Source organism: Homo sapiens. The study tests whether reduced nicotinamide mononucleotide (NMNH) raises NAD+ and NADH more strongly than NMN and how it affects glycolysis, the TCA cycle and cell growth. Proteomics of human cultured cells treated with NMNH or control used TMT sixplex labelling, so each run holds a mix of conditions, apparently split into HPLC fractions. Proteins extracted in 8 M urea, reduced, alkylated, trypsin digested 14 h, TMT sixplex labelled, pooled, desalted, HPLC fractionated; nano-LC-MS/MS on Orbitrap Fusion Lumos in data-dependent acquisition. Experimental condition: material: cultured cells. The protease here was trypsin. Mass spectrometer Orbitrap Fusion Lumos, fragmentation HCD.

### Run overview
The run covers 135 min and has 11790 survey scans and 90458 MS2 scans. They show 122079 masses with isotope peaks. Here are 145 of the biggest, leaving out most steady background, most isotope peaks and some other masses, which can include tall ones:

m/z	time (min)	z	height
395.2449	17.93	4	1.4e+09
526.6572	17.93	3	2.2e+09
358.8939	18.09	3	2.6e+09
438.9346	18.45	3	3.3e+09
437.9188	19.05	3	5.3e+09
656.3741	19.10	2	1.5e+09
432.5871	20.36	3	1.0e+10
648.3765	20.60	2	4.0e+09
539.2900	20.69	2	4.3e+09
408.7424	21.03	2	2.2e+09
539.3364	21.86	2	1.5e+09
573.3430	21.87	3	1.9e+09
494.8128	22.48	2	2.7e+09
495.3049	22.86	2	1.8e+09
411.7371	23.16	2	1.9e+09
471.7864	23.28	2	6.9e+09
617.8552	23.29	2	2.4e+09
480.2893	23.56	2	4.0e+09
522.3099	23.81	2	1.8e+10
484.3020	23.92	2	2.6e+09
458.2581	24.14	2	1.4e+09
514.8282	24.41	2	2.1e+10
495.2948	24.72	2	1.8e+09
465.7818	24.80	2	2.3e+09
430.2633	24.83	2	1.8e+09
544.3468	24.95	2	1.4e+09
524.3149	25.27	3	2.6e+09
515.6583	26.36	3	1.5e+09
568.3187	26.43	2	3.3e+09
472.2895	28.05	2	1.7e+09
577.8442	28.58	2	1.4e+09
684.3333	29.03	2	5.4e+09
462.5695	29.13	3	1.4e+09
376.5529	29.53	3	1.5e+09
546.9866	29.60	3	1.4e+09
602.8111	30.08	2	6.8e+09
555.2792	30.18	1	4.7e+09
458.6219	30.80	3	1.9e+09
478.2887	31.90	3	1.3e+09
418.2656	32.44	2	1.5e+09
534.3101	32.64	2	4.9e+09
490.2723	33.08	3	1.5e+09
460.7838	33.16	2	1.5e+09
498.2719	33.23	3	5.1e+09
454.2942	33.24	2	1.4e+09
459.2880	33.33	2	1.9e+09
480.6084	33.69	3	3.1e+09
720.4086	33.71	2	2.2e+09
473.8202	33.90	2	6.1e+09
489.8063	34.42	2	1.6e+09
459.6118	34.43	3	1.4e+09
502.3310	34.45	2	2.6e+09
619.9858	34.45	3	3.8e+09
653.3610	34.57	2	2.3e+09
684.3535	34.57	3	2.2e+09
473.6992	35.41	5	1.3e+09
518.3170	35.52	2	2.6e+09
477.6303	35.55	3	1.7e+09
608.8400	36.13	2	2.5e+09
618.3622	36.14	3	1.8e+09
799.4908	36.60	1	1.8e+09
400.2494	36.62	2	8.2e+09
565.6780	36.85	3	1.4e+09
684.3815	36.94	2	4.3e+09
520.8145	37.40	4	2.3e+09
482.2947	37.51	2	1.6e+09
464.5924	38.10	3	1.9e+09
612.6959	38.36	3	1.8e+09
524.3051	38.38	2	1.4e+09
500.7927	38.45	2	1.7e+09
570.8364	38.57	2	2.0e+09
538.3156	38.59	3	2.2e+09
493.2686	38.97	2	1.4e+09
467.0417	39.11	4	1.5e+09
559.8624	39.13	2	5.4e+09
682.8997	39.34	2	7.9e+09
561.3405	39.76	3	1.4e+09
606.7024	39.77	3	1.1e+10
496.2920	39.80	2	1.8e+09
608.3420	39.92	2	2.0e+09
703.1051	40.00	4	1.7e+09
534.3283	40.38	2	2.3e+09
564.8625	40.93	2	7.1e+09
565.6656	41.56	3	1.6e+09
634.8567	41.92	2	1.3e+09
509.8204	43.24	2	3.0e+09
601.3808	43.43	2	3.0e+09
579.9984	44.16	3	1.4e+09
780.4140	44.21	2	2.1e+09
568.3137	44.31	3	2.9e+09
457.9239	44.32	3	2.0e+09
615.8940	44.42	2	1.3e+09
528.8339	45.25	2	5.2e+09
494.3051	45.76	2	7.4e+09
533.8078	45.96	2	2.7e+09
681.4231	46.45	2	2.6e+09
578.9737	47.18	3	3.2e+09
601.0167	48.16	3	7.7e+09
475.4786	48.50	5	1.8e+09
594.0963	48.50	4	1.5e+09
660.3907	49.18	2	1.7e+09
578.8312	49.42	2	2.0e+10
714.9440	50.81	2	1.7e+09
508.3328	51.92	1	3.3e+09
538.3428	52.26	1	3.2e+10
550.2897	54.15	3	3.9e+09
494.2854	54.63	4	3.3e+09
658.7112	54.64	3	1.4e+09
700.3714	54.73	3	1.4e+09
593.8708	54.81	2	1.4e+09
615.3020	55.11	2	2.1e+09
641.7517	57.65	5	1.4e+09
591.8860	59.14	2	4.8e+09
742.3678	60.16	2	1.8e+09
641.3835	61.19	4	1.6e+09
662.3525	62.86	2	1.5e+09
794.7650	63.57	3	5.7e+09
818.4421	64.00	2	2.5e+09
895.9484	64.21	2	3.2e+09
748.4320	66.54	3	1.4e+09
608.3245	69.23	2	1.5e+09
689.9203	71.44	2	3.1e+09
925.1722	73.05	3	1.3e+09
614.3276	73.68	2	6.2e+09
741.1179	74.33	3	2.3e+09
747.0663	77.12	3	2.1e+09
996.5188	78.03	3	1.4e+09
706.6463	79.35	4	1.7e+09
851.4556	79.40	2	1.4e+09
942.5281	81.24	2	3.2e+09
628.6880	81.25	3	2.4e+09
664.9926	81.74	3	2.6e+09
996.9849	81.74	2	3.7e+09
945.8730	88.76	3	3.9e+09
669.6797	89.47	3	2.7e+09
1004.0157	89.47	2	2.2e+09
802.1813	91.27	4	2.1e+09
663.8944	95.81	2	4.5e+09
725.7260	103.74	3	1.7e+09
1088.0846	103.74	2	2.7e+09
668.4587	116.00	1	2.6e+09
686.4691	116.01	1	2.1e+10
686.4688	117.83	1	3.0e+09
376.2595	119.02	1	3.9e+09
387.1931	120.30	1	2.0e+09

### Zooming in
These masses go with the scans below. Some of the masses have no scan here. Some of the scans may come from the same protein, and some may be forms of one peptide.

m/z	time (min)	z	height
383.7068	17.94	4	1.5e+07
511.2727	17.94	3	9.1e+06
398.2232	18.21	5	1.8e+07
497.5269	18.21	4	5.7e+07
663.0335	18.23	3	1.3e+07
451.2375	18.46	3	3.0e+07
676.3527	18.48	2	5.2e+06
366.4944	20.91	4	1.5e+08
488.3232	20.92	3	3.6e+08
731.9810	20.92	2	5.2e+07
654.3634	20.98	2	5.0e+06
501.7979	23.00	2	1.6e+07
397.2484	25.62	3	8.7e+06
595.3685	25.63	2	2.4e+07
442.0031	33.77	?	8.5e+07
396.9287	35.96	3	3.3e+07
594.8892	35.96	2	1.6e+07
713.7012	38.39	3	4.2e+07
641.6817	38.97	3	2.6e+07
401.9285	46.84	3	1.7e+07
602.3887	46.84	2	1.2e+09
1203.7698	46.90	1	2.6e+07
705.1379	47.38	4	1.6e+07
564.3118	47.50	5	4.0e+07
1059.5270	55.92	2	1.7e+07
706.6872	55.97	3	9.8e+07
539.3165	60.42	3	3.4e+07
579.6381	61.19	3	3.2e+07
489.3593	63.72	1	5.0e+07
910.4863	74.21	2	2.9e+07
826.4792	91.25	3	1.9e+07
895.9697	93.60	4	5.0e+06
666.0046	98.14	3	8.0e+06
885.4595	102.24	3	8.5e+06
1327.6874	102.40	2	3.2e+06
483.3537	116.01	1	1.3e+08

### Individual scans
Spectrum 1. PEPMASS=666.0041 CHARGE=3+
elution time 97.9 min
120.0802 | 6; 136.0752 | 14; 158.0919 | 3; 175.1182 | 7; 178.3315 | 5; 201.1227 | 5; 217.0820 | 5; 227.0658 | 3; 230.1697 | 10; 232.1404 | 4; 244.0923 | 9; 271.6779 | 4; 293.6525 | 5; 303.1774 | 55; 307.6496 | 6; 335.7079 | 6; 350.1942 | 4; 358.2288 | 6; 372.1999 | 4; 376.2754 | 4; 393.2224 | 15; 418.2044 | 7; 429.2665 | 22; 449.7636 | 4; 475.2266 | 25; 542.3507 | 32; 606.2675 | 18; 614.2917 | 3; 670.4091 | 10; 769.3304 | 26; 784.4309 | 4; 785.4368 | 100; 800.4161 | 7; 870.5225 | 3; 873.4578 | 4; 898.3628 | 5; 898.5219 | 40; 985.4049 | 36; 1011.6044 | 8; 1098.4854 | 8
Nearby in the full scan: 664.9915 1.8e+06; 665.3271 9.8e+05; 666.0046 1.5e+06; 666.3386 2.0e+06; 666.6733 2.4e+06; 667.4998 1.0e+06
Interpretation: [+229.1629]-QALQDLLSEYMGN[+0.9840]AGR
Estimated confidence: near certain, 99%
Source protein: Catenin alpha-1 (CTNNA1, P35221)
Marked peaks: 175.1182 y1, 232.1404 y2, 303.1774 y3, 418.2044 y4, 475.2266 y5, 606.2675 y6, 769.3304 y7, 985.4049 y9, 1098.4854 y10, 358.2288 b1, 429.2665 b2, 542.3507 b3, 670.4091 b4, 785.4368 b5, 898.5219 b6, 1011.6044 b7, 158.0919 y1-NH3, 870.5225 a6, 201.1227 int(LS), 217.0820 int(SE), 244.0923 int(QD), 136.0752 imm. Y, 230.1697 cleaved tag

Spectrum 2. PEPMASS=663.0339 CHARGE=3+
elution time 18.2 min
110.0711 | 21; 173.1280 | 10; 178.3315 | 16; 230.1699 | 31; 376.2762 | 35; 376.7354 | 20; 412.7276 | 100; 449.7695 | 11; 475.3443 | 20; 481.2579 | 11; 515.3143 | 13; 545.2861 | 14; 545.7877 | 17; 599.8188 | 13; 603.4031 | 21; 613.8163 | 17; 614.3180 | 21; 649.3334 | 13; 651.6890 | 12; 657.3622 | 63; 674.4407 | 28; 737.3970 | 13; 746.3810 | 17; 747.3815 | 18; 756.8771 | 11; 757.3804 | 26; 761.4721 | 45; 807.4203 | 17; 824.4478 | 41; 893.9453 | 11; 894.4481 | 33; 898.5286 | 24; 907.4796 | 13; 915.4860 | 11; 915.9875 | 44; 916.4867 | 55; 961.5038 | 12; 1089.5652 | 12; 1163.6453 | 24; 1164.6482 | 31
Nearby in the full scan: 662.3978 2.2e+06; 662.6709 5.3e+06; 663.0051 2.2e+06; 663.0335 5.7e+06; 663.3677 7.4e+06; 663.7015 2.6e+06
Interpretation: [+229.1629]-ERPPDHQHSAQVK[+229.1629]
Estimated confidence: near certain, 99%
Source protein: Extended synaptotagmin-2 (ESYT2, A0FGR8)
Marked peaks: 376.2762 y1, 475.3443 y2, 603.4031 y3, 674.4407 y4, 761.4721 y5, 898.5286 y6, 449.7695 y6^2+, 1163.6453 y8, 515.3143 b2, 824.4478 b5, 412.7276 b5^2+, 961.5038 b6, 481.2579 b6^2+, 1089.5652 b7, 545.2861 b7^2+, 613.8163 b8^2+, 756.8771 b11^2+, 807.4203 b5-NH3, 657.3622 parent-NH3^3+, 110.0711 imm. H, 230.1699 cleaved tag, 545.7877 b7^2+ isotope, 614.3180 b8^2+ isotope, 1164.6482 y8 isotope

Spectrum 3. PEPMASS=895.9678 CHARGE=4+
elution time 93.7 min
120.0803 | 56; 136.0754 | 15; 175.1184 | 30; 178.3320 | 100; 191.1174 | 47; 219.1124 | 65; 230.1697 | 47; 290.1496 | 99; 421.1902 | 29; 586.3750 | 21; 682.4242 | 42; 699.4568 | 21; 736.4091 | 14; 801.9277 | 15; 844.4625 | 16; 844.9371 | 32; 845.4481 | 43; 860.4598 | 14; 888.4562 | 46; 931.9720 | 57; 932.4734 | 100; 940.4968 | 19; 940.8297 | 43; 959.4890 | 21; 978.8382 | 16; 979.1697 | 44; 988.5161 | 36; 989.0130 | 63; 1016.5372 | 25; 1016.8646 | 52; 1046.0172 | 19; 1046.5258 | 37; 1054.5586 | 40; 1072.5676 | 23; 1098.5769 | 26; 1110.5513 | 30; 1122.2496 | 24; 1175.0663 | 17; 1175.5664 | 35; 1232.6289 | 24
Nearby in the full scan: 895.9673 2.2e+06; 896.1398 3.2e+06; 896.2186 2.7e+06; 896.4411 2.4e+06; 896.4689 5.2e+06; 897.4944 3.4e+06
Interpretation: AFAMIIDK[+229.1629]LEEDISSSMTNSTAASRPPVTLR
Estimated confidence: near certain, 99%
Source protein: Poly(rC)-binding protein 2 (PCBP2, Q15366)
Marked peaks: 175.1184 y1, 682.4242 y6, 844.9371 y16^2+, 888.4562 y17^2+, 931.9720 y18^2+, 988.5161 y19^2+, 1046.0172 y20^2+, 1110.5513 y21^2+, 1175.0663 y22^2+, 940.4968 y24^3+, 978.8382 y25^3+, 1016.5372 y26^3+, 219.1124 b2, 290.1496 b3, 421.1902 b4, 191.1174 a2, 586.3750 int(IDK[+229.1629]), 699.4568 int(IIDK[+229.1629]), 120.0803 imm. F, 230.1697 cleaved tag, 932.4734 y18^2+ isotope, 940.8297 y24^3+ isotope, 979.1697 y25^3+ isotope, 989.0130 y19^2+ isotope, 1016.8646 y26^3+ isotope, 1046.5258 y20^2+ isotope, 1175.5664 y22^2+ isotope

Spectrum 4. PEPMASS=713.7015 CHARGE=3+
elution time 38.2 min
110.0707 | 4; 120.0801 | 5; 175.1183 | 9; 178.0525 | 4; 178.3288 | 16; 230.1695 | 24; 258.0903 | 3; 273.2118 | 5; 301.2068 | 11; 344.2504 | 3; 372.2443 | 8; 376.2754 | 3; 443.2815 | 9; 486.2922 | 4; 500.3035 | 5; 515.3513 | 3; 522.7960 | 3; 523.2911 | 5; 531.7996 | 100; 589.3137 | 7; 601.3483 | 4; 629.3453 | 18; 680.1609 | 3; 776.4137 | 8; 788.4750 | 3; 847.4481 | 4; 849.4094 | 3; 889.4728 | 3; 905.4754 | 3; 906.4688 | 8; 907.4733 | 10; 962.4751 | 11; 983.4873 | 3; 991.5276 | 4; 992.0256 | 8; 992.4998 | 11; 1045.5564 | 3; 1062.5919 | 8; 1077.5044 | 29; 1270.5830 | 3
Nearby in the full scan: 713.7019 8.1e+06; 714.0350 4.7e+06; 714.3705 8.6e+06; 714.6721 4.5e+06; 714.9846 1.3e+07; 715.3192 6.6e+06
Interpretation: [+229.1629]-AAAGEFADDPC[+57.0215]SSVK[+229.1629]R
Estimated confidence: near certain, 99%
Source protein: Catenin alpha-1 (CTNNA1, P35221)
Marked peaks: 175.1183 y1, 1062.5919 y7, 531.7996 y7^2+, 589.3137 y8^2+, 301.2068 b1, 372.2443 b2, 443.2815 b3, 500.3035 b4, 629.3453 b5, 776.4137 b6, 847.4481 b7, 962.4751 b8, 1077.5044 b9, 515.3513 y2-NH3, 788.4750 y5-NH3, 1045.5564 y7-NH3, 522.7960 y7-H2O^2+, 523.2911 y7-NH3^2+, 273.2118 a1, 344.2504 a2, 601.3483 a5, 258.0903 int(PC[+57.0215]), 120.0801 imm. F, 230.1695 cleaved tag

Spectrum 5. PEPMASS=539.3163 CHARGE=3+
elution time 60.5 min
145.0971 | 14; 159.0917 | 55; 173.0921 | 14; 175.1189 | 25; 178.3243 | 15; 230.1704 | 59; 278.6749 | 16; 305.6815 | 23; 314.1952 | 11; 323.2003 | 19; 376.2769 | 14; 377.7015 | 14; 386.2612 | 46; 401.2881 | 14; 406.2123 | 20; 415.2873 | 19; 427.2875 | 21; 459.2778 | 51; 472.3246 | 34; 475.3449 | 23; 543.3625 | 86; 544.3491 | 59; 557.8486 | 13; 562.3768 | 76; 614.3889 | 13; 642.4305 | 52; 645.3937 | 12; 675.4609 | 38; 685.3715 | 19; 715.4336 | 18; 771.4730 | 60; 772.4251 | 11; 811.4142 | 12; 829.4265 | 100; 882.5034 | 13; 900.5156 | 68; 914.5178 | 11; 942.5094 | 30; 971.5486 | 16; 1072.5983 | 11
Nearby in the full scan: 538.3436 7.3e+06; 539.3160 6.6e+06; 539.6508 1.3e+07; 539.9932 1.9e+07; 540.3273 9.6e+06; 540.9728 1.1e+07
Interpretation: WK[+229.1629]TAEEVAALIR
Estimated confidence: near certain, 99%
Source protein: Pre-mRNA-processing-splicing factor 8 (PRPF8, Q6P2Q9)
Marked peaks: 175.1189 y1, 401.2881 y3, 472.3246 y4, 543.3625 y5, 642.4305 y6, 771.4730 y7, 900.5156 y8, 971.5486 y9, 1072.5983 y10, 715.4336 y11^2+, 544.3491 b2, 645.3937 b3, 323.2003 b3^2+, 882.5034 y8-H2O, 314.1952 b3-H2O^2+, 145.0971 int(TA-CO), 173.0921 int(TA), 159.0917 imm. W, 230.1704 cleaved tag

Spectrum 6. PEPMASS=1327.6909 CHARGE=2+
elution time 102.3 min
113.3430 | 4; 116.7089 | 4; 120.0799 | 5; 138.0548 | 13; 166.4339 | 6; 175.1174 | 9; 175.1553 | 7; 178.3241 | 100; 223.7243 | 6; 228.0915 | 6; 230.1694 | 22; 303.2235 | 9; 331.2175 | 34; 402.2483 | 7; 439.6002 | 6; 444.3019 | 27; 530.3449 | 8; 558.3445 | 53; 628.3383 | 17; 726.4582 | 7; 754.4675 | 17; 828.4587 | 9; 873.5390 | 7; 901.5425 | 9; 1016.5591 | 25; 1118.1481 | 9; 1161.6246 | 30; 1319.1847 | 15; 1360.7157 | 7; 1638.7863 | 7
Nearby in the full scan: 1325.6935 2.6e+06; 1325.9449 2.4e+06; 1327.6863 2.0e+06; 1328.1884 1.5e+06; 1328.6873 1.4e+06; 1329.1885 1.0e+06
Interpretation: [+229.1629]-TLNPVFDQSFDFSVSLPEVQR
Estimated confidence: near certain, 99%
Source protein: Extended synaptotagmin-2 (ESYT2, A0FGR8)
Marked peaks: 175.1174 y1, 402.2483 y3, 628.3383 y5, 828.4587 y7, 1161.6246 y10, 1638.7863 y14, 331.2175 b1, 444.3019 b2, 558.3445 b3, 754.4675 b5, 901.5425 b6, 1016.5591 b7, 1360.7157 b10-H2O, 303.2235 a1, 530.3449 a3, 873.5390 a6, 1319.1847 parent-NH3^2+, 120.0799 imm. F, 230.1694 cleaved tag

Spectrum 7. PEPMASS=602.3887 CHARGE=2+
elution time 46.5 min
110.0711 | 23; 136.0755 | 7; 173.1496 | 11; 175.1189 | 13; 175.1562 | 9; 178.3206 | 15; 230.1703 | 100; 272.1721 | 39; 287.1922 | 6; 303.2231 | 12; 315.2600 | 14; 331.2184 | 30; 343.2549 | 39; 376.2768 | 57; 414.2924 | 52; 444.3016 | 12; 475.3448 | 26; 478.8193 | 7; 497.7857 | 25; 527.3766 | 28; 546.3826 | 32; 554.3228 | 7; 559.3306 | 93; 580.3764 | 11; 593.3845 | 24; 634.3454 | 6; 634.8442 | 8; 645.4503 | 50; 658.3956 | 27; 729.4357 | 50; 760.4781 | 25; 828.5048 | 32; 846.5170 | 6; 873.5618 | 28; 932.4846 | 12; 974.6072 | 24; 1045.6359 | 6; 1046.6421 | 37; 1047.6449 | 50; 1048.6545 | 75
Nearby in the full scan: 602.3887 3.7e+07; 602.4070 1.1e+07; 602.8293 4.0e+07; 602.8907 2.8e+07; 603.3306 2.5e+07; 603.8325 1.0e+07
Interpretation: [+229.1629]-TLDVAVK[+229.1629]
Estimated confidence: near certain, 99%
Source protein: Extended synaptotagmin-2 (ESYT2, A0FGR8)
Marked peaks: 376.2768 y1, 475.3448 y2, 546.3826 y3, 645.4503 y4, 760.4781 y5, 873.5618 y6, 331.2184 b1, 444.3016 b2, 559.3306 b3, 658.3956 b4, 729.4357 b5, 828.5048 b6, 303.2231 a1, 593.3845 parent-H2O^2+, 230.1703 cleaved tag

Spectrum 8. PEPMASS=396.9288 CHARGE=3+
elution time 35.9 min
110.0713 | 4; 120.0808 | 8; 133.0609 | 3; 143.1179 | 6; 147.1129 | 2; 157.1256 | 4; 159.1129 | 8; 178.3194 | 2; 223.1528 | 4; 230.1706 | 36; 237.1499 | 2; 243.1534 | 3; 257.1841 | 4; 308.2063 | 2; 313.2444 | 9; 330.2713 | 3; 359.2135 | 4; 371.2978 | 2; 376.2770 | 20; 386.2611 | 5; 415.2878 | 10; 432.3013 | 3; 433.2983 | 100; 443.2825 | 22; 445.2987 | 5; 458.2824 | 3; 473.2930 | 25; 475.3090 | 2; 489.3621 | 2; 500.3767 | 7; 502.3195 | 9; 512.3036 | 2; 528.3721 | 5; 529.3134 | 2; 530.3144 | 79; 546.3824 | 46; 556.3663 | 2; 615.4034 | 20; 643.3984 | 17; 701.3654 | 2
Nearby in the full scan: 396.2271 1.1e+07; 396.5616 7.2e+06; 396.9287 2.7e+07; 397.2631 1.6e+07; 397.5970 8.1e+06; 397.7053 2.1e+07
Interpretation: DK[+229.1629]GLLGK[+229.1629]
Estimated confidence: near certain, 98%
Source protein: Extended synaptotagmin-2 (ESYT2, A0FGR8)
Marked peaks: 376.2770 y1, 433.2983 y2, 546.3824 y3, 473.2930 b2, 237.1499 b2^2+, 530.3144 b3, 643.3984 b4, 415.2878 y2-H2O, 528.3721 y3-H2O, 512.3036 b3-H2O, 445.2987 a2, 502.3195 a3, 615.4034 a4, 230.1706 cleaved tag

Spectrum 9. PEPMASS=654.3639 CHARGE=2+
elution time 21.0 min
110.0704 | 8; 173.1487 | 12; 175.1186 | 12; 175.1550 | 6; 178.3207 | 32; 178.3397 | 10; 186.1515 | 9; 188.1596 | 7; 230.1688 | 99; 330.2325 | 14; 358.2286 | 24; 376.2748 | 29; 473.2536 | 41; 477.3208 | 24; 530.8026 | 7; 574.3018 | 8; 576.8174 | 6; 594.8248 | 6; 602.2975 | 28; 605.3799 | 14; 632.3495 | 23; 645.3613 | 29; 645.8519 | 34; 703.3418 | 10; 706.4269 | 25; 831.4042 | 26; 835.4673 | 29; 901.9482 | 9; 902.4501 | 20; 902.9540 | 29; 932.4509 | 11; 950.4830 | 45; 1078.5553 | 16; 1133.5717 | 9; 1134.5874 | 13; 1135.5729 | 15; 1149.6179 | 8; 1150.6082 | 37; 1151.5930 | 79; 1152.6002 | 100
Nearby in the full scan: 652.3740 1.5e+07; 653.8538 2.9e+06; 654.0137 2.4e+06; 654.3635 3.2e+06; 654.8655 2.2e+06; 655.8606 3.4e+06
Interpretation: [+229.1629]-QDETQTK[+229.1629]
Estimated confidence: near certain, 99%
Source protein: Catenin alpha-1 (CTNNA1, P35221)
Marked peaks: 376.2748 y1, 477.3208 y2, 605.3799 y3, 706.4269 y4, 835.4673 y5, 950.4830 y6, 358.2286 b1, 473.2536 b2, 602.2975 b3, 703.3418 b4, 831.4042 b5, 932.4509 b6, 330.2325 a1, 574.3018 a3, 645.3613 parent-H2O^2+, 645.8519 parent-NH3^2+, 230.1688 cleaved tag

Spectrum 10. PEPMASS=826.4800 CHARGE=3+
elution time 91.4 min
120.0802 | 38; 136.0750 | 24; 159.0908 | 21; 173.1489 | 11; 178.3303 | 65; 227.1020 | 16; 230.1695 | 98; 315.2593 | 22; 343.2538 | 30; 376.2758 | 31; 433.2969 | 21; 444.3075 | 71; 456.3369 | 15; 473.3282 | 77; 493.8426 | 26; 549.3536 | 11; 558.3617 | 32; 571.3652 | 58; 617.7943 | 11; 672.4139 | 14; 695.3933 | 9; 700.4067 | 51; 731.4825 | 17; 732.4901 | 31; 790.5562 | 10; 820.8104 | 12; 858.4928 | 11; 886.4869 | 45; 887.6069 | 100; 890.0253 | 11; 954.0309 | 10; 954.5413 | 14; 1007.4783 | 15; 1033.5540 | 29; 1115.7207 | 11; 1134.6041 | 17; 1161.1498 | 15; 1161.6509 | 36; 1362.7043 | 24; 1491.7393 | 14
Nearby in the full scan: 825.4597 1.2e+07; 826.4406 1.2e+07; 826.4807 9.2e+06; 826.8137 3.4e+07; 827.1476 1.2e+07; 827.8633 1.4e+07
Interpretation: [+229.1629]-LLDEWFTLDEVPK[+229.1629]GK[+229.1629]
Estimated confidence: near certain, 99%
Source protein: Extended synaptotagmin-2 (ESYT2, A0FGR8)
Marked peaks: 376.2758 y1, 433.2969 y2, 790.5562 y3, 887.6069 y4, 444.3075 y4^2+, 493.8426 y5^2+, 1115.7207 y6, 558.3617 y6^2+, 672.4139 y8^2+, 954.0309 y12^2+, 343.2538 b1, 456.3369 b2, 571.3652 b3, 700.4067 b4, 886.4869 b5, 1033.5540 b6, 1134.6041 b7, 1362.7043 b9, 549.3536 y6-H2O^2+, 315.2593 a1, 858.4928 a5, 820.8104 parent-NH3^3+, 120.0802 imm. F, 159.0908 imm. W, 230.1695 cleaved tag

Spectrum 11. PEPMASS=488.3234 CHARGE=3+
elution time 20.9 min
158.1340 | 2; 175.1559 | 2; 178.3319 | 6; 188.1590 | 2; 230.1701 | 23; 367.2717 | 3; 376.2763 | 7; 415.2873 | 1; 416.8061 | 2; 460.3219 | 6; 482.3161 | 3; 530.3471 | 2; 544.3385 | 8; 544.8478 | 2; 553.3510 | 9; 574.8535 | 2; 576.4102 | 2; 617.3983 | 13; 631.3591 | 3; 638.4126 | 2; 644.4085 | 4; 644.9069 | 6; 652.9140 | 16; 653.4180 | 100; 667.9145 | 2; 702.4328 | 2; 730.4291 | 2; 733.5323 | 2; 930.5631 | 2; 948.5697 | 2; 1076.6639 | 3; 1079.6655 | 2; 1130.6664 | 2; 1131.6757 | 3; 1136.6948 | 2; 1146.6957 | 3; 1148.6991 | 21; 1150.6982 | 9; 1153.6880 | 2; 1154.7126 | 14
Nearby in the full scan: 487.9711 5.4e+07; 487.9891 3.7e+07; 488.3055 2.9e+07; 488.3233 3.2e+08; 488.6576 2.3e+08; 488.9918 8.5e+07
Interpretation: K[+229.1629]GESVK[+229.1629]K[+229.1629]
Estimated confidence: likely, 80%
Not ruled out: [+229.1629]-KGESVK[+229.1629]K[+229.1629] [long shot, 15%]
Localization is not certain.
Source protein: Poly(rC)-binding protein 2 (PCBP2, Q15366)
Marked peaks (best match): 376.2763 y1, 733.5323 y2, 367.2717 y2^2+, 416.8061 y3^2+, 460.3219 y4^2+, 553.3510 y6^2+, 415.2873 b2, 544.3385 b3, 631.3591 b4, 730.4291 b5, 544.8478 y6-NH3^2+, 702.4328 a5, 482.3161 parent-H2O^3+, 230.1701 cleaved tag

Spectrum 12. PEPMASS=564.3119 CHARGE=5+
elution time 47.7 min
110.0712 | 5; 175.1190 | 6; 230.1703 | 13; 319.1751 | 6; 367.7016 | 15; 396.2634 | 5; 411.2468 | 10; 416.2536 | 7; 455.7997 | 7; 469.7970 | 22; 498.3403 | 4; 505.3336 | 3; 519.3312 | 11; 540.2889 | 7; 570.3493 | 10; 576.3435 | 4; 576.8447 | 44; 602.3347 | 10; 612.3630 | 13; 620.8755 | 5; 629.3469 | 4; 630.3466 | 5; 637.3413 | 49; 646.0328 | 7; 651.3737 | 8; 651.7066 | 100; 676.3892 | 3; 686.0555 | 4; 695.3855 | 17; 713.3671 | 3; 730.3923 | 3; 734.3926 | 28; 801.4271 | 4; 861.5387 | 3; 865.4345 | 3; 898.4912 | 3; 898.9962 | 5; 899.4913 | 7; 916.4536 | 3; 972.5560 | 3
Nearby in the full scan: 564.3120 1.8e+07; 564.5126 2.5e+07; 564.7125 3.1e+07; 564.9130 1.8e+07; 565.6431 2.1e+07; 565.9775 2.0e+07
Interpretation: [+229.1629]-K[+229.1629]FGFVDAQK[+229.1629]EDMPPEHVR
Estimated confidence: near certain, 99%
Source protein: Pre-mRNA-processing-splicing factor 8 (PRPF8, Q6P2Q9)
Marked peaks: 175.1190 y1, 411.2468 y3, 540.2889 y4, 637.3413 y5, 319.1751 y5^2+, 734.3926 y6, 367.7016 y6^2+, 865.4345 y7, 396.2634 b3^2+, 469.7970 b4^2+, 519.3312 b5^2+, 576.8447 b6^2+, 612.3630 b7^2+, 676.3892 b8^2+, 570.3493 b9^3+, 651.7066 b11^3+, 695.3855 b12^3+, 602.3347 int(K[+229.1629]ED), 730.3923 int(QK[+229.1629]ED), 110.0712 imm. H, 230.1703 cleaved tag

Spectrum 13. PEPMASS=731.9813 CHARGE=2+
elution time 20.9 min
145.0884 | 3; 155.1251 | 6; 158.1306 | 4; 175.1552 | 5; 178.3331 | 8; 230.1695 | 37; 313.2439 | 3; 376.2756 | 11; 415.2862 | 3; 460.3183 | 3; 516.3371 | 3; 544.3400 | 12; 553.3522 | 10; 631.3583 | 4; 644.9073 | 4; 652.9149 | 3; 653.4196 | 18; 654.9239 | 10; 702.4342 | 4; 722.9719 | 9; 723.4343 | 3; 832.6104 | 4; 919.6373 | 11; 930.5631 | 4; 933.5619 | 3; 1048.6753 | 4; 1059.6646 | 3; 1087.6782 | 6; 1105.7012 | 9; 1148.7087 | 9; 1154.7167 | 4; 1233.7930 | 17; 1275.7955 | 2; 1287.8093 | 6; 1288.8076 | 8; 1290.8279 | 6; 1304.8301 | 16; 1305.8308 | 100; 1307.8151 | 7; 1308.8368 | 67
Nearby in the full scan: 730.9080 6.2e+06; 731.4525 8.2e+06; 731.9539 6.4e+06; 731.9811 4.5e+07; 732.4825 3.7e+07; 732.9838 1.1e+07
Interpretation: [+229.1629]-KGESVK[+229.1629]K[+229.1629]
Estimated confidence: toss-up, 40%
Not ruled out: K[+229.1629]GESVK[+229.1629]K[+229.1629] [long shot, 20%]; none of these [toss-up, 40%]
Localization is not certain.
Source protein: Poly(rC)-binding protein 2 (PCBP2, Q15366), if the peptide is right
Marked peaks (best match): 376.2756 y1, 832.6104 y3, 919.6373 y4, 460.3183 y4^2+, 1048.6753 y5, 1105.7012 y6, 553.3522 y6^2+, 415.2862 b2, 544.3400 b3, 631.3583 b4, 1087.6782 b6, 516.3371 a3, 722.9719 parent-H2O^2+, 230.1695 cleaved tag

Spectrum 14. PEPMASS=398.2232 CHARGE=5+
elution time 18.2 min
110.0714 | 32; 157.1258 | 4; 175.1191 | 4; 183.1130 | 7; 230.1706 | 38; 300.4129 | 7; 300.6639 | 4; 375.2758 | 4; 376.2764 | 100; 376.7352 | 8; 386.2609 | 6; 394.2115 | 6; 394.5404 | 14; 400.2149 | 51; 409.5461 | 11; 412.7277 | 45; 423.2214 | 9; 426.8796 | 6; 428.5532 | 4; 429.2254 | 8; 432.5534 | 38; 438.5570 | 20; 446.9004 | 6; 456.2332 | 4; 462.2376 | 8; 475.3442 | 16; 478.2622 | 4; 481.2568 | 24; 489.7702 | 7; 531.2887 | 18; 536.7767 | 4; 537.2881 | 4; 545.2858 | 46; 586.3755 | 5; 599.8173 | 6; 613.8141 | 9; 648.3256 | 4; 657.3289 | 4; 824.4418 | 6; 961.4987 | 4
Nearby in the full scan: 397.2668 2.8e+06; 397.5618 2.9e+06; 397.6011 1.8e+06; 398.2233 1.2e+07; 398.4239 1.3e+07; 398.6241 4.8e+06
The same neutral mass as scan 2, in a different charge state and at about the same time. The peaks in common include scan 2's b5, b5^2+, b6, b6^2+, b7^2+, b8^2+, y1 and y2.
Interpretation: [+229.1629]-ERPPDHQHSAQVK[+229.1629]
Estimated confidence: near certain, 99%
Source protein: Extended synaptotagmin-2 (ESYT2, A0FGR8)
Marked peaks: 376.2764 y1, 475.3442 y2, 824.4418 b5, 412.7277 b5^2+, 961.4987 b6, 481.2568 b6^2+, 545.2858 b7^2+, 613.8141 b8^2+, 409.5461 b8^3+, 657.3289 b9^2+, 438.5570 b9^3+, 462.2376 b10^3+, 586.3755 y3-NH3, 536.7767 b7-NH3^2+, 648.3256 b9-H2O^2+, 110.0714 imm. H, 230.1706 cleaved tag

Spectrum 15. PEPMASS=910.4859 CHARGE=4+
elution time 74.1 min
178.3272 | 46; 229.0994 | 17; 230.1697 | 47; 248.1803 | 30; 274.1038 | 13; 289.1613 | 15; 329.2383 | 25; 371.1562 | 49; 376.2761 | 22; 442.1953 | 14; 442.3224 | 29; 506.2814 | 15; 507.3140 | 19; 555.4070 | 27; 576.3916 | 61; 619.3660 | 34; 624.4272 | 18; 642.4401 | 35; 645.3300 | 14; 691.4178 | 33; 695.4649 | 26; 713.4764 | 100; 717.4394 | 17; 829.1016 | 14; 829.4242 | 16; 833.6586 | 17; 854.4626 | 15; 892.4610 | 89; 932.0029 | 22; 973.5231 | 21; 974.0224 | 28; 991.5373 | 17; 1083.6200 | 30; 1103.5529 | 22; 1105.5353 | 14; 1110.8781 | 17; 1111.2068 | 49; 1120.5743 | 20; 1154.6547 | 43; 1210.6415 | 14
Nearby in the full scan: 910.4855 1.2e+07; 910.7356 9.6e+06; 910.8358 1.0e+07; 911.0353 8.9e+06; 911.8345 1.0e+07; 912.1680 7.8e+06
Interpretation: not identified

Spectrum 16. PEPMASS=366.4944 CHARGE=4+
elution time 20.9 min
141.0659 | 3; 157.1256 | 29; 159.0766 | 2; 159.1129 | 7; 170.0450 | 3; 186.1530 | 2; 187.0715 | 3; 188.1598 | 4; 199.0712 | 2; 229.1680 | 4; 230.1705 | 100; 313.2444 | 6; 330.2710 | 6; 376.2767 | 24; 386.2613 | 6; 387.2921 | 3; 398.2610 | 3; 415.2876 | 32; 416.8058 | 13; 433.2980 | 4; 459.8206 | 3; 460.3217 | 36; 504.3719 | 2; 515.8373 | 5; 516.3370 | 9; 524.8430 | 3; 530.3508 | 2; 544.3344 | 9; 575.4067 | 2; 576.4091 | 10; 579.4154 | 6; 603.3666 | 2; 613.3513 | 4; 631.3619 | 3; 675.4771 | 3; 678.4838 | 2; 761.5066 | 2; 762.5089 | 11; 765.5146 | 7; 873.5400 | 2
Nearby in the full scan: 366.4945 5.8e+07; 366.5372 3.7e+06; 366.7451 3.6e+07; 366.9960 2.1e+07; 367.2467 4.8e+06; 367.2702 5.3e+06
Interpretation: K[+229.1629]GESVK[+229.1629]K[+229.1629]
Estimated confidence: likely, 75%
Not ruled out: [+229.1629]-KGESVK[+229.1629]K[+229.1629] [long shot, 5%]; none of these [long shot, 20%]
Localization is not certain.
Source protein: Poly(rC)-binding protein 2 (PCBP2, Q15366), if the peptide is right
Marked peaks (best match): 376.2767 y1, 416.8058 y3^2+, 460.3217 y4^2+, 524.8430 y5^2+, 415.2876 b2, 544.3344 b3, 631.3619 b4, 515.8373 y5-H2O^2+, 398.2610 b2-NH3, 613.3513 b4-H2O, 330.2710 a1, 387.2921 a2, 516.3370 a3, 603.3666 a4, 230.1705 cleaved tag

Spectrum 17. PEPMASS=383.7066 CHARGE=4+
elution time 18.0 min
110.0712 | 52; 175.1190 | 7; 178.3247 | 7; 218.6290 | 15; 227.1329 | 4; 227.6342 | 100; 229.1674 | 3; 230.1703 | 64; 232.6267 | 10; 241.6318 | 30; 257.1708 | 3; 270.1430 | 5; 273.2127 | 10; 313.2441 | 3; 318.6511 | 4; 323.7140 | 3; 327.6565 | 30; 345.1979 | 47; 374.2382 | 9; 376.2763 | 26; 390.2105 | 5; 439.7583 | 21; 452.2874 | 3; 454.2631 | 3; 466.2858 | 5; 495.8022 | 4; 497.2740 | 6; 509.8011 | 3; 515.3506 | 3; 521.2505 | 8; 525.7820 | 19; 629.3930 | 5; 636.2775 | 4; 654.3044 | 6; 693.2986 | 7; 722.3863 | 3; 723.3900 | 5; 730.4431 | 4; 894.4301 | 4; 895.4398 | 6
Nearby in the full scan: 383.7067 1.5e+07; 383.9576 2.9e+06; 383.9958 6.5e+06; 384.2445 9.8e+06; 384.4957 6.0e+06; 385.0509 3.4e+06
Interpretation: [+229.1629]-DHGDMTNRK[+229.1629]
Estimated confidence: near certain, 99%
Source protein: Pre-mRNA-processing-splicing factor 8 (PRPF8, Q6P2Q9)
Marked peaks: 376.2763 y1, 323.7140 y3^2+, 374.2382 y4^2+, 439.7583 y5^2+, 497.2740 y6^2+, 525.7820 y7^2+, 345.1979 b1, 241.6318 b2^2+, 270.1430 b3^2+, 654.3044 b4, 327.6565 b4^2+, 515.3506 y2-NH3, 629.3930 y3-NH3, 730.4431 y4-NH3, 232.6267 b2-H2O^2+, 318.6511 b4-H2O^2+, 454.2631 a2, 110.0712 imm. H, 230.1703 cleaved tag

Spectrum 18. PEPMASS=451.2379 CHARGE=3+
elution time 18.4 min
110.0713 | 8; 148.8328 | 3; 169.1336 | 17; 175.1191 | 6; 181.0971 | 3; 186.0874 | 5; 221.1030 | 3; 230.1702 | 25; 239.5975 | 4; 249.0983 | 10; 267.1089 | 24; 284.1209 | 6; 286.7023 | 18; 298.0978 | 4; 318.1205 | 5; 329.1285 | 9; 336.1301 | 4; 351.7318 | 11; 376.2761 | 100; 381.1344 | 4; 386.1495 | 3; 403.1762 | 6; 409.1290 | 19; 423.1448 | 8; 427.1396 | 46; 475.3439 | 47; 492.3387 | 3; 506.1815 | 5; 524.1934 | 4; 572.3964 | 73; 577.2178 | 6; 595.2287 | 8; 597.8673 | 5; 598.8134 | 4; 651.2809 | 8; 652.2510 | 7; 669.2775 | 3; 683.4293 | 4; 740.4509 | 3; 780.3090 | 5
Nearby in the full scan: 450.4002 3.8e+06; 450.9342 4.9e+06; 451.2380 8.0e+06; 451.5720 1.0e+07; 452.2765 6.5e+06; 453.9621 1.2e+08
Interpretation: EHC[+57.0215]PAGQPVK[+229.1629]
Estimated confidence: near certain, 99%
Source protein: Pre-mRNA-processing-splicing factor 8 (PRPF8, Q6P2Q9)
Marked peaks: 376.2761 y1, 475.3439 y2, 572.3964 y3, 286.7023 y3^2+, 267.1089 b2, 427.1396 b3, 524.1934 b4, 595.2287 b5, 652.2510 b6, 780.3090 b7, 683.4293 y4-NH3, 740.4509 y5-NH3, 249.0983 b2-H2O, 409.1290 b3-H2O, 506.1815 b4-H2O, 577.2178 b5-H2O, 186.0874 int(GQ), 298.0978 int(HC[+57.0215]), 329.1285 int(C[+57.0215]PA), 386.1495 int(C[+57.0215]PAG), 110.0713 imm. H, 230.1702 cleaved tag

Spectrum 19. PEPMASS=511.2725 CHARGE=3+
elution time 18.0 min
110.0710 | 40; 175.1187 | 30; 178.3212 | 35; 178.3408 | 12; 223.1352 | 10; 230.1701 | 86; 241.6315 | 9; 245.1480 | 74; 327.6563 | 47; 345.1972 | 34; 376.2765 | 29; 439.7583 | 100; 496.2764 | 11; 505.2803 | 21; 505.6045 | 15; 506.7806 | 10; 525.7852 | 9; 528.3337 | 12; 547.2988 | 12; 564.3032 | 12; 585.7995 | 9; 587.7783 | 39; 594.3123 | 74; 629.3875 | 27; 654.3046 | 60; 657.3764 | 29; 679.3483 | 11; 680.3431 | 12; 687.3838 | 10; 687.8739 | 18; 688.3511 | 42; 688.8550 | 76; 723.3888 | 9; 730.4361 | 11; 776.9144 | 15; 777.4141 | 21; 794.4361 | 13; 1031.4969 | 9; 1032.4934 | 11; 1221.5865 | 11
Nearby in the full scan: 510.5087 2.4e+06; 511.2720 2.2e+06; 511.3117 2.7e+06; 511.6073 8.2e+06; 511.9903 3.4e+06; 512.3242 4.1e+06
The same neutral mass as scan 17, at another charge and at about the same time. Shared peaks include scan 17's b1, b2^2+, b4, b4^2+, y1, y5^2+ and y7^2+.
Interpretation: [+229.1629]-DHGDMTNRK[+229.1629]
Estimated confidence: near certain, 99%
Source protein: Pre-mRNA-processing-splicing factor 8 (PRPF8, Q6P2Q9)
Marked peaks: 376.2765 y1, 439.7583 y5^2+, 525.7852 y7^2+, 594.3123 y8^2+, 345.1972 b1, 241.6315 b2^2+, 654.3046 b4, 327.6563 b4^2+, 730.4361 y4-NH3, 585.7995 y8-NH3^2+, 110.0710 imm. H, 230.1701 cleaved tag

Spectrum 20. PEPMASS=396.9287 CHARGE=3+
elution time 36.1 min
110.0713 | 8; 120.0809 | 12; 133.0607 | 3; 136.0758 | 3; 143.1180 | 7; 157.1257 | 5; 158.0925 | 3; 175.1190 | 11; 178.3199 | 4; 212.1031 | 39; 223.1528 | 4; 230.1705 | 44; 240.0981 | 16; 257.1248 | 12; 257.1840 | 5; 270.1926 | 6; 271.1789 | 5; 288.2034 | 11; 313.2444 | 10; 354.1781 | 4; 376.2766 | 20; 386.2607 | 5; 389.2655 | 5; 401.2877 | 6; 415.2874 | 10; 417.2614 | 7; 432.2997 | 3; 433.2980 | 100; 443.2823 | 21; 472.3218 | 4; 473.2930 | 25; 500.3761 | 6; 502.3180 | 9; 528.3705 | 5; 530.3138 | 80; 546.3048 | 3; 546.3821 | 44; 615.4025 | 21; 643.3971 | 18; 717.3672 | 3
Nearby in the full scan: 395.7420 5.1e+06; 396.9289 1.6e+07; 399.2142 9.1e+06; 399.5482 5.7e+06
Same precursor as scan 8 and at about the same time. Shared peaks include that scan's b2, b3, b4, y1, y2 and y3.
Interpretation: DK[+229.1629]GLLGK[+229.1629]
Estimated confidence: near certain, 98%
Source protein: Extended synaptotagmin-2 (ESYT2, A0FGR8)
Marked peaks: 376.2766 y1, 433.2980 y2, 546.3821 y3, 473.2930 b2, 530.3138 b3, 643.3971 b4, 415.2874 y2-H2O, 528.3705 y3-H2O, 502.3180 a3, 615.4025 a4, 230.1705 cleaved tag

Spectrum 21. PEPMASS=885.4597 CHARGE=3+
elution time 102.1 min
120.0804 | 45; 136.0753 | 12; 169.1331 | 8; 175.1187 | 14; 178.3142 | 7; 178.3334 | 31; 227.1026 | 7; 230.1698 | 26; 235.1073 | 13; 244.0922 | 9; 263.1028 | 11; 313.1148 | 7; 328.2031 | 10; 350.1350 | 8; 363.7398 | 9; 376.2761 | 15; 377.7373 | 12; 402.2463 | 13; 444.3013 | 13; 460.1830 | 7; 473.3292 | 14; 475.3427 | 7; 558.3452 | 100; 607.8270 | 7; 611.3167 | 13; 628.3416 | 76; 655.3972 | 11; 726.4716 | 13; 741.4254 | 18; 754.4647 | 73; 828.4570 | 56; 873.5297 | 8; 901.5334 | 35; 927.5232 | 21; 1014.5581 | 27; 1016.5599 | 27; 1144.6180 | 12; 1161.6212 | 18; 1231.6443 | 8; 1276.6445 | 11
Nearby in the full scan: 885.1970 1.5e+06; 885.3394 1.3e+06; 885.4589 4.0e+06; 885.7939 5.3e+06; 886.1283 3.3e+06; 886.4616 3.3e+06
The same neutral mass as scan 6, in a different charge state and at about the same time. Shared peaks include that scan's b5, b6, b7, y1, y3, y5, y7 and y10.
Interpretation: [+229.1629]-TLNPVFDQSFDFSVSLPEVQR
Estimated confidence: near certain, 99%
Source protein: Extended synaptotagmin-2 (ESYT2, A0FGR8)
Marked peaks: 175.1187 y1, 402.2463 y3, 628.3416 y5, 741.4254 y6, 828.4570 y7, 927.5232 y8, 1014.5581 y9, 1161.6212 y10, 1276.6445 y11, 444.3013 b2, 558.3452 b3, 655.3972 b4, 754.4647 b5, 901.5334 b6, 1016.5599 b7, 1144.6180 b8, 1231.6443 b9, 611.3167 y5-NH3, 726.4716 a5, 227.1026 int(PE), 235.1073 int(SF), 244.0922 int(DQ), 263.1028 int(FD), 350.1350 int(SFD), 120.0804 imm. F, 230.1698 cleaved tag

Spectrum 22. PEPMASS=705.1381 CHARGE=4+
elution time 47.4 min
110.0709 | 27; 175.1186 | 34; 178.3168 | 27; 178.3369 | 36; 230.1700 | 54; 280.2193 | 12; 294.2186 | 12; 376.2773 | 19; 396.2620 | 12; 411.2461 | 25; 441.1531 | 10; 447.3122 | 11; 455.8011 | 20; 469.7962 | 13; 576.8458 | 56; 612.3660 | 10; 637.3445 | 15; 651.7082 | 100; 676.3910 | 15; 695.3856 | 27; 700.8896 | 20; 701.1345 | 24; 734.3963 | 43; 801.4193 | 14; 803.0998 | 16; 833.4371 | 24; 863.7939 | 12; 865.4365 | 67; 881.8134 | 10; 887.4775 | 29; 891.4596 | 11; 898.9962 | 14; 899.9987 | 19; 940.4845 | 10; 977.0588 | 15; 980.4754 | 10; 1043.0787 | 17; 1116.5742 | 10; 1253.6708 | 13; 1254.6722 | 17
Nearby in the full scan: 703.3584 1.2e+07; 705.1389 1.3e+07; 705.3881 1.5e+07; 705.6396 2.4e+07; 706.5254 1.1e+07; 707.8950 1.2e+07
Same neutral mass as scan 12, at another charge and at about the same time. The peaks in common include that scan's b8^2+, b11^3+, b12^3+, y1, y3, y5, y6 and y7.
Interpretation: [+229.1629]-K[+229.1629]FGFVDAQK[+229.1629]EDMPPEHVR
Estimated confidence: near certain, 99%
Source protein: Pre-mRNA-processing-splicing factor 8 (PRPF8, Q6P2Q9)
Marked peaks: 175.1186 y1, 411.2461 y3, 637.3445 y5, 734.3963 y6, 865.4365 y7, 980.4754 y8, 833.4371 y12^2+, 940.4845 y14^2+, 294.2186 b1^2+, 396.2620 b3^2+, 469.7962 b4^2+, 576.8458 b6^2+, 612.3660 b7^2+, 676.3910 b8^2+, 977.0588 b11^2+, 651.7082 b11^3+, 695.3856 b12^3+, 803.0998 b15^3+, 881.8134 b17^3+, 700.8896 parent-NH3^4+, 110.0709 imm. H, 230.1700 cleaved tag, 701.1345 parent-NH3^4+ isotope

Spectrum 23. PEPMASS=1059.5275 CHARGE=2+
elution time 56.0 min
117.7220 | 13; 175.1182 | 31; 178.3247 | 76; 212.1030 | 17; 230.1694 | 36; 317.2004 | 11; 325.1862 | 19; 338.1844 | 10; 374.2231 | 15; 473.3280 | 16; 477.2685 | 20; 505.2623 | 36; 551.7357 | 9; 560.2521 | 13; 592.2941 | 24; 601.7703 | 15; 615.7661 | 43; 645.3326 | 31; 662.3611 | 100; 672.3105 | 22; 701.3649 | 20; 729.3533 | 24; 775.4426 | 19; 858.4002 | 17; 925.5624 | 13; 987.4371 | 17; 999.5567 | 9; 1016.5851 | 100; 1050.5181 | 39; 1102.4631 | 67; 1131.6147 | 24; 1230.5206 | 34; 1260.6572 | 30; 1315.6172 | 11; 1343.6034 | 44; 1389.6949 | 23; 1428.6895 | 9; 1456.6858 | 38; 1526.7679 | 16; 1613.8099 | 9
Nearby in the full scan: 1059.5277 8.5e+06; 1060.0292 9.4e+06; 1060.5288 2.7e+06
Interpretation: [+229.1629]-SGMSHEEDQLIPNLYR
Estimated confidence: near certain, 99%
Source protein: Pre-mRNA-processing-splicing factor 8 (PRPF8, Q6P2Q9)
Marked peaks: 175.1182 y1, 338.1844 y2, 662.3611 y5, 775.4426 y6, 1016.5851 y8, 1131.6147 y9, 1260.6572 y10, 1389.6949 y11, 1526.7679 y12, 317.2004 b1, 374.2231 b2, 505.2623 b3, 592.2941 b4, 729.3533 b5, 858.4002 b6, 987.4371 b7, 1102.4631 b8, 551.7357 b8^2+, 1230.5206 b9, 615.7661 b9^2+, 1343.6034 b10, 672.3105 b10^2+, 1456.6858 b11, 645.3326 y5-NH3, 999.5567 y8-NH3, 477.2685 a3, 1315.6172 a10, 1428.6895 a11, 1050.5181 parent-H2O^2+, 212.1030 int(PN), 325.1862 int(IPN), 230.1694 cleaved tag

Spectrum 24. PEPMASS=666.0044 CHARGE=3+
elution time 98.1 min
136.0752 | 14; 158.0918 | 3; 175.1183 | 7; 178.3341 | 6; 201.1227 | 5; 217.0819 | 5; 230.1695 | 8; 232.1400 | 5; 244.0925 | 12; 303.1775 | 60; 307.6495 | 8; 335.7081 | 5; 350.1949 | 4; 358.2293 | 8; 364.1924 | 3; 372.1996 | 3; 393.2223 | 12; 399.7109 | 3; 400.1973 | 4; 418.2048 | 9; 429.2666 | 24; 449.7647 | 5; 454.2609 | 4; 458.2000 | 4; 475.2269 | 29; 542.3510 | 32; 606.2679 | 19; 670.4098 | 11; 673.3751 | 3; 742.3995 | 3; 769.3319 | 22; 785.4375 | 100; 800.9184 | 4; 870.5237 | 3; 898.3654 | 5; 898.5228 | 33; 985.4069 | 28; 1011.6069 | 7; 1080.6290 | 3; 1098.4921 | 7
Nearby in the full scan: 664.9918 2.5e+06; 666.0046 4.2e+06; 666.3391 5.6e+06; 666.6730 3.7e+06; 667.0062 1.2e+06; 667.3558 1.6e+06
Same precursor as scan 1 and at about the same time. Shared peaks include scan 1's y2, y3, y4, y5, y6, y7, y9 and y10.
Interpretation: [+229.1629]-QALQDLLSEYMGN[+0.9840]AGR
Estimated confidence: near certain, 99%
Source protein: Catenin alpha-1 (CTNNA1, P35221)
Marked peaks: 175.1183 y1, 232.1400 y2, 303.1775 y3, 418.2048 y4, 475.2269 y5, 606.2679 y6, 769.3319 y7, 898.3654 y8, 985.4069 y9, 1098.4921 y10, 358.2293 b1, 429.2666 b2, 542.3510 b3, 670.4098 b4, 785.4375 b5, 898.5228 b6, 1011.6069 b7, 158.0918 y1-NH3, 400.1973 y4-H2O, 458.2000 y5-NH3, 1080.6290 b8-H2O, 870.5237 a6, 201.1227 int(LS), 217.0819 int(SE), 244.0925 int(QD), 136.0752 imm. Y, 230.1695 cleaved tag

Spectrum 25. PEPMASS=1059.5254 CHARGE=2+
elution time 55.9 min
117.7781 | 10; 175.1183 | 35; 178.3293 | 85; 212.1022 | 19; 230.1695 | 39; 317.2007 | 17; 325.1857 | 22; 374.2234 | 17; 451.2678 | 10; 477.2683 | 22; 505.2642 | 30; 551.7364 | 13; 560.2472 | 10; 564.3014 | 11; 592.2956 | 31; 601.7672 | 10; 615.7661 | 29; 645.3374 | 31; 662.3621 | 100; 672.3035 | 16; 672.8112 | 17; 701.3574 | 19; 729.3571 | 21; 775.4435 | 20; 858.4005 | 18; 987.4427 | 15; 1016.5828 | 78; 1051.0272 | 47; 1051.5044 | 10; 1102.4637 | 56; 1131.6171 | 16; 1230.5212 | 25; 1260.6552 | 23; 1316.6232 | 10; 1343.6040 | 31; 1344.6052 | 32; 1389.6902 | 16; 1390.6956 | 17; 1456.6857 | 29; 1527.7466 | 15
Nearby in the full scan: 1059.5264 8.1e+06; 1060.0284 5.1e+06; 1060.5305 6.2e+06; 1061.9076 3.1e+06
The same precursor as scan 23 and at about the same time. Shared peaks include scan 23's b11, y1, y5, y6, y8, y9, y10 and y11.
Interpretation: [+229.1629]-SGMSHEEDQLIPNLYR
Estimated confidence: near certain, 99%
Source protein: Pre-mRNA-processing-splicing factor 8 (PRPF8, Q6P2Q9)
Marked peaks: 175.1183 y1, 451.2678 y3, 662.3621 y5, 775.4435 y6, 1016.5828 y8, 1131.6171 y9, 1260.6552 y10, 1389.6902 y11, 317.2007 b1, 374.2234 b2, 505.2642 b3, 592.2956 b4, 729.3571 b5, 858.4005 b6, 987.4427 b7, 1102.4637 b8, 551.7364 b8^2+, 1230.5212 b9, 615.7661 b9^2+, 1343.6040 b10, 672.3035 b10^2+, 1456.6857 b11, 645.3374 y5-NH3, 477.2683 a3, 564.3014 a4, 701.3574 a5, 1051.0272 parent-NH3^2+, 212.1022 int(PN), 325.1857 int(IPN), 230.1695 cleaved tag, 672.8112 b10^2+ isotope, 1344.6052 b10 isotope, 1390.6956 y11 isotope

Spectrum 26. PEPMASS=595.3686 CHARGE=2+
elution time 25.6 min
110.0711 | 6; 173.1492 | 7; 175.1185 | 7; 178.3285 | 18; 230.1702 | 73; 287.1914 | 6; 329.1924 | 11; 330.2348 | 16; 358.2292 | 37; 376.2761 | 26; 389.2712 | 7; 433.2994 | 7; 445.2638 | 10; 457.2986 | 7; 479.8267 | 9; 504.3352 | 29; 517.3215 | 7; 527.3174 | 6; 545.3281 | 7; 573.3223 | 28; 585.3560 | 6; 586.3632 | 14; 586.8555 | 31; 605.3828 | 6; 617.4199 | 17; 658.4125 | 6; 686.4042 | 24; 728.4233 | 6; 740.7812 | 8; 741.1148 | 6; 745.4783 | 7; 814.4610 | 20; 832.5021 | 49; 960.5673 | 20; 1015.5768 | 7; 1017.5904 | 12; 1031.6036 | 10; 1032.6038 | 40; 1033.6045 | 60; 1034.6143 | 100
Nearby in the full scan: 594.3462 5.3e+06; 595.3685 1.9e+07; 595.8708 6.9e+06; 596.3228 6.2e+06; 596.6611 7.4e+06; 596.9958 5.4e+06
Interpretation: [+229.1629]-GAVQTAGK[+229.1629]
Estimated confidence: near certain, 99%
Source protein: 28S rRNA (cytosine(4447)-C(5))-methyltransferase (NOP2, P46087)
Marked peaks: 376.2761 y1, 433.2994 y2, 504.3352 y3, 605.3828 y4, 832.5021 y6, 287.1914 b1, 358.2292 b2, 457.2986 b3, 585.3560 b4, 686.4042 b5, 814.4610 b7, 330.2348 a2, 658.4125 a5, 586.3632 parent-H2O^2+, 586.8555 parent-NH3^2+, 230.1702 cleaved tag

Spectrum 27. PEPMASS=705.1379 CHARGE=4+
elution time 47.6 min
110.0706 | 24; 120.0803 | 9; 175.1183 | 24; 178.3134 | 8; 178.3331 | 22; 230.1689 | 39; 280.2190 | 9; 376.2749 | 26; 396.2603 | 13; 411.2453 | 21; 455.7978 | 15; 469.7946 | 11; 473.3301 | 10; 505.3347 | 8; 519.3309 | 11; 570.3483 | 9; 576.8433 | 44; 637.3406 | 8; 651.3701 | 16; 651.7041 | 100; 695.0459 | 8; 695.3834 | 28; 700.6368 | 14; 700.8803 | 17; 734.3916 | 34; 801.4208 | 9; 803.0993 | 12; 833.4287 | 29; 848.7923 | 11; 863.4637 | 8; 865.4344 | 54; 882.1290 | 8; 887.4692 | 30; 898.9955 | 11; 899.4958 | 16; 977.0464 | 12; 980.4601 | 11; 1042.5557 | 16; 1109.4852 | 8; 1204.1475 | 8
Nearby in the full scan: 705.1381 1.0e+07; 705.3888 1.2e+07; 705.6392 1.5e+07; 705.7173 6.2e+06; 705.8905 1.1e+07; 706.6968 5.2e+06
The same neutral mass as scan 12, in a different charge state and at about the same time. Shared peaks include that scan's b9^3+, b11^3+, b12^3+, y1, y3, y5, y6 and y7.
Interpretation: [+229.1629]-K[+229.1629]FGFVDAQK[+229.1629]EDMPPEHVR
Estimated confidence: near certain, 99%
Source protein: Pre-mRNA-processing-splicing factor 8 (PRPF8, Q6P2Q9)
Marked peaks: 175.1183 y1, 411.2453 y3, 637.3406 y5, 734.3916 y6, 865.4344 y7, 980.4601 y8, 833.4287 y12^2+, 396.2603 b3^2+, 469.7946 b4^2+, 519.3309 b5^2+, 576.8433 b6^2+, 570.3483 b9^3+, 977.0464 b11^2+, 651.7041 b11^3+, 695.3834 b12^3+, 1204.1475 b15^2+, 803.0993 b15^3+, 848.7923 b16^3+, 700.6368 parent-H2O^4+, 700.8803 parent-NH3^4+, 110.0706 imm. H, 120.0803 imm. F, 230.1689 cleaved tag

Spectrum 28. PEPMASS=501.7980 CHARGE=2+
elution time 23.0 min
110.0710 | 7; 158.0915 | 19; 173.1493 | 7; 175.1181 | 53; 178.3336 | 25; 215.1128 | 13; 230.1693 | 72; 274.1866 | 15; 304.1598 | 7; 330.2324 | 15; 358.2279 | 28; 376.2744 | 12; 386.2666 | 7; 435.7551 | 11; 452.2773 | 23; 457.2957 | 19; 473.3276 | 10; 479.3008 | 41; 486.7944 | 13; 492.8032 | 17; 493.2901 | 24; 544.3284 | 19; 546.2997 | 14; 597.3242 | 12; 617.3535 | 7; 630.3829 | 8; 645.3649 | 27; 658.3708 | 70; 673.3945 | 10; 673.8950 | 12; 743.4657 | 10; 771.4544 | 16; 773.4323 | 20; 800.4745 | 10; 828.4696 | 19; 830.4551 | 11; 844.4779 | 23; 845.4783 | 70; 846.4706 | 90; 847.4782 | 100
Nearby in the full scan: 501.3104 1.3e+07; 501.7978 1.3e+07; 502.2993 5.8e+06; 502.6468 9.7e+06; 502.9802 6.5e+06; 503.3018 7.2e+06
Interpretation: [+229.1629]-QVSNIGR
Estimated confidence: near certain, 99%
Source protein: Probable ATP-dependent RNA helicase DDX41 (DDX41, Q9UJV9)
Marked peaks: 175.1181 y1, 546.2997 y5, 645.3649 y6, 358.2279 b1, 457.2957 b2, 544.3284 b3, 658.3708 b4, 771.4544 b5, 828.4696 b6, 158.0915 y1-NH3, 215.1128 y2-NH3, 330.2324 a1, 230.1693 cleaved tag

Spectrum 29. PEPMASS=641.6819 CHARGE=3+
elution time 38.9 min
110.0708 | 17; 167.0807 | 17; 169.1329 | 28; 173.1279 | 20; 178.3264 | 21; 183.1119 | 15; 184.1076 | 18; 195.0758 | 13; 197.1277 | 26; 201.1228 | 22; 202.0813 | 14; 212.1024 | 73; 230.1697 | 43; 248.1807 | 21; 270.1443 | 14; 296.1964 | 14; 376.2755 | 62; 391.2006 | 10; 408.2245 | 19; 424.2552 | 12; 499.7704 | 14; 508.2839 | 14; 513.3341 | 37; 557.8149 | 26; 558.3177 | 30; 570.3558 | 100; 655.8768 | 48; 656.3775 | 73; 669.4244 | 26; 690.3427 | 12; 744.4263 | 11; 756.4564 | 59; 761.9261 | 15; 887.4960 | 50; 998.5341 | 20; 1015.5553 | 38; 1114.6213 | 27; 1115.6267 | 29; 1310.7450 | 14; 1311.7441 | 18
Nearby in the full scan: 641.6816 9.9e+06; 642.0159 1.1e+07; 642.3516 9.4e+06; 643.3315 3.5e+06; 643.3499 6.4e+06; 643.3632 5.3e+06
Interpretation: ISSNPNPVVQMSVGHK[+229.1629]
Estimated confidence: near certain, 99%
Source protein: Extended synaptotagmin-2 (ESYT2, A0FGR8)
Marked peaks: 376.2755 y1, 513.3341 y2, 570.3558 y3, 669.4244 y4, 756.4564 y5, 887.4960 y6, 1015.5553 y7, 508.2839 y7^2+, 1114.6213 y8, 557.8149 y8^2+, 1310.7450 y10, 655.8768 y10^2+, 201.1228 b2, 998.5341 y7-NH3, 499.7704 y7-NH3^2+, 183.1119 b2-H2O, 270.1443 b3-H2O, 173.1279 a2, 169.1329 int(PV-CO), 184.1076 int(NP-CO), 197.1277 int(PV), 202.0813 int(SN), 212.1024 int(NP), 296.1964 int(PVV), 408.2245 int(PNPV), 424.2552 int(PVVQ), 110.0708 imm. H, 230.1697 cleaved tag, 558.3177 y8^2+ isotope, 656.3775 y10^2+ isotope, 1115.6267 y8 isotope, 1311.7441 y10 isotope

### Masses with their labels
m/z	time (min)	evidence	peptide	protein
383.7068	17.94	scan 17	[+229.1629]-DHGDMTNRK[+229.1629]	PRPF8
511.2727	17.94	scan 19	[+229.1629]-DHGDMTNRK[+229.1629]	PRPF8
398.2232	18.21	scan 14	[+229.1629]-ERPPDHQHSAQVK[+229.1629]	ESYT2
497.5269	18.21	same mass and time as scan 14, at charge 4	[+229.1629]-ERPPDHQHSAQVK[+229.1629]	ESYT2
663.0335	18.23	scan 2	[+229.1629]-ERPPDHQHSAQVK[+229.1629]	ESYT2
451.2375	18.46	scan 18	EHC[+57.0215]PAGQPVK[+229.1629]	PRPF8
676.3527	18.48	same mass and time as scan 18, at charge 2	EHC[+57.0215]PAGQPVK[+229.1629]	PRPF8
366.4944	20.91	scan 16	K[+229.1629]GESVK[+229.1629]K[+229.1629] (uncertain)	PCBP2, if the peptide is right
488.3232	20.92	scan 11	K[+229.1629]GESVK[+229.1629]K[+229.1629] (site uncertain)	PCBP2
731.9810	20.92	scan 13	[+229.1629]-KGESVK[+229.1629]K[+229.1629] (only a guess)	PCBP2, if the peptide is right
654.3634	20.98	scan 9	[+229.1629]-QDETQTK[+229.1629]	CTNNA1
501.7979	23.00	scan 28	[+229.1629]-QVSNIGR	DDX41
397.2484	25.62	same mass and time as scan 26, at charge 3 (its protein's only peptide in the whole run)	[+229.1629]-GAVQTAGK[+229.1629]	NOP2 (rests on one peptide)
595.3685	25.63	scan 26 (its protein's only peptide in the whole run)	[+229.1629]-GAVQTAGK[+229.1629]	NOP2 (rests on one peptide)
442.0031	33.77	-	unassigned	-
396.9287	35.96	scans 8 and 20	DK[+229.1629]GLLGK[+229.1629]	ESYT2
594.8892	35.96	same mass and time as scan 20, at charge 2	DK[+229.1629]GLLGK[+229.1629]	ESYT2
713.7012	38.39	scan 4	[+229.1629]-AAAGEFADDPC[+57.0215]SSVK[+229.1629]R	CTNNA1
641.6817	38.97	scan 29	ISSNPNPVVQMSVGHK[+229.1629]	ESYT2
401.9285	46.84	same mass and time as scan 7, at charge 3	[+229.1629]-TLDVAVK[+229.1629]	ESYT2
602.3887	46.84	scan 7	[+229.1629]-TLDVAVK[+229.1629]	ESYT2
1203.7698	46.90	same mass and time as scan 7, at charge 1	[+229.1629]-TLDVAVK[+229.1629]	ESYT2
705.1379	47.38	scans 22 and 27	[+229.1629]-K[+229.1629]FGFVDAQK[+229.1629]EDMPPEHVR	PRPF8
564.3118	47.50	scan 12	[+229.1629]-K[+229.1629]FGFVDAQK[+229.1629]EDMPPEHVR	PRPF8
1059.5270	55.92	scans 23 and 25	[+229.1629]-SGMSHEEDQLIPNLYR	PRPF8
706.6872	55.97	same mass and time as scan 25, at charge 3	[+229.1629]-SGMSHEEDQLIPNLYR	PRPF8
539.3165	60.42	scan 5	WK[+229.1629]TAEEVAALIR	PRPF8
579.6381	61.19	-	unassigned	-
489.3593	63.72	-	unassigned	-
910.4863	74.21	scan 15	unassigned	-
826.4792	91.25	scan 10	[+229.1629]-LLDEWFTLDEVPK[+229.1629]GK[+229.1629]	ESYT2
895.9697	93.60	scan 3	AFAMIIDK[+229.1629]LEEDISSSMTNSTAASRPPVTLR	PCBP2
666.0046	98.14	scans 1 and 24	[+229.1629]-QALQDLLSEYMGN[+0.9840]AGR	CTNNA1
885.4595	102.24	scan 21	[+229.1629]-TLNPVFDQSFDFSVSLPEVQR	ESYT2
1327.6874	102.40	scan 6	[+229.1629]-TLNPVFDQSFDFSVSLPEVQR	ESYT2
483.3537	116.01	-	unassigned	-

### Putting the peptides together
- Scans 1, 4, 9 and 24: 3 peptides of Catenin alpha-1 (CTNNA1, P35221). These scans cover residues 106-121, 342-357 and 875-881 of its 906 residues.
- Scans 2, 6, 7, 8, 10, 14, 20, 21 and 29: 6 peptides of Extended synaptotagmin-2 (ESYT2, A0FGR8). These scans cover residues 484-498, 554-569, 661-673, 847-867, 869-875 and 884-890 of its 921 residues.
- Scans 3 and 11: 2 peptides of Poly(rC)-binding protein 2 (PCBP2, Q15366). These scans cover residues 32-38 and 71-101 of its 365 residues. Scans 13 and 16 may belong here too.
- Scans 5, 12, 17, 18, 19, 22, 23, 25 and 27: 5 peptides of Pre-mRNA-processing-splicing factor 8 (PRPF8, Q6P2Q9). These scans cover residues 50-67, 72-80, 433-442, 1355-1370 and 1839-1850 of its 2335 residues.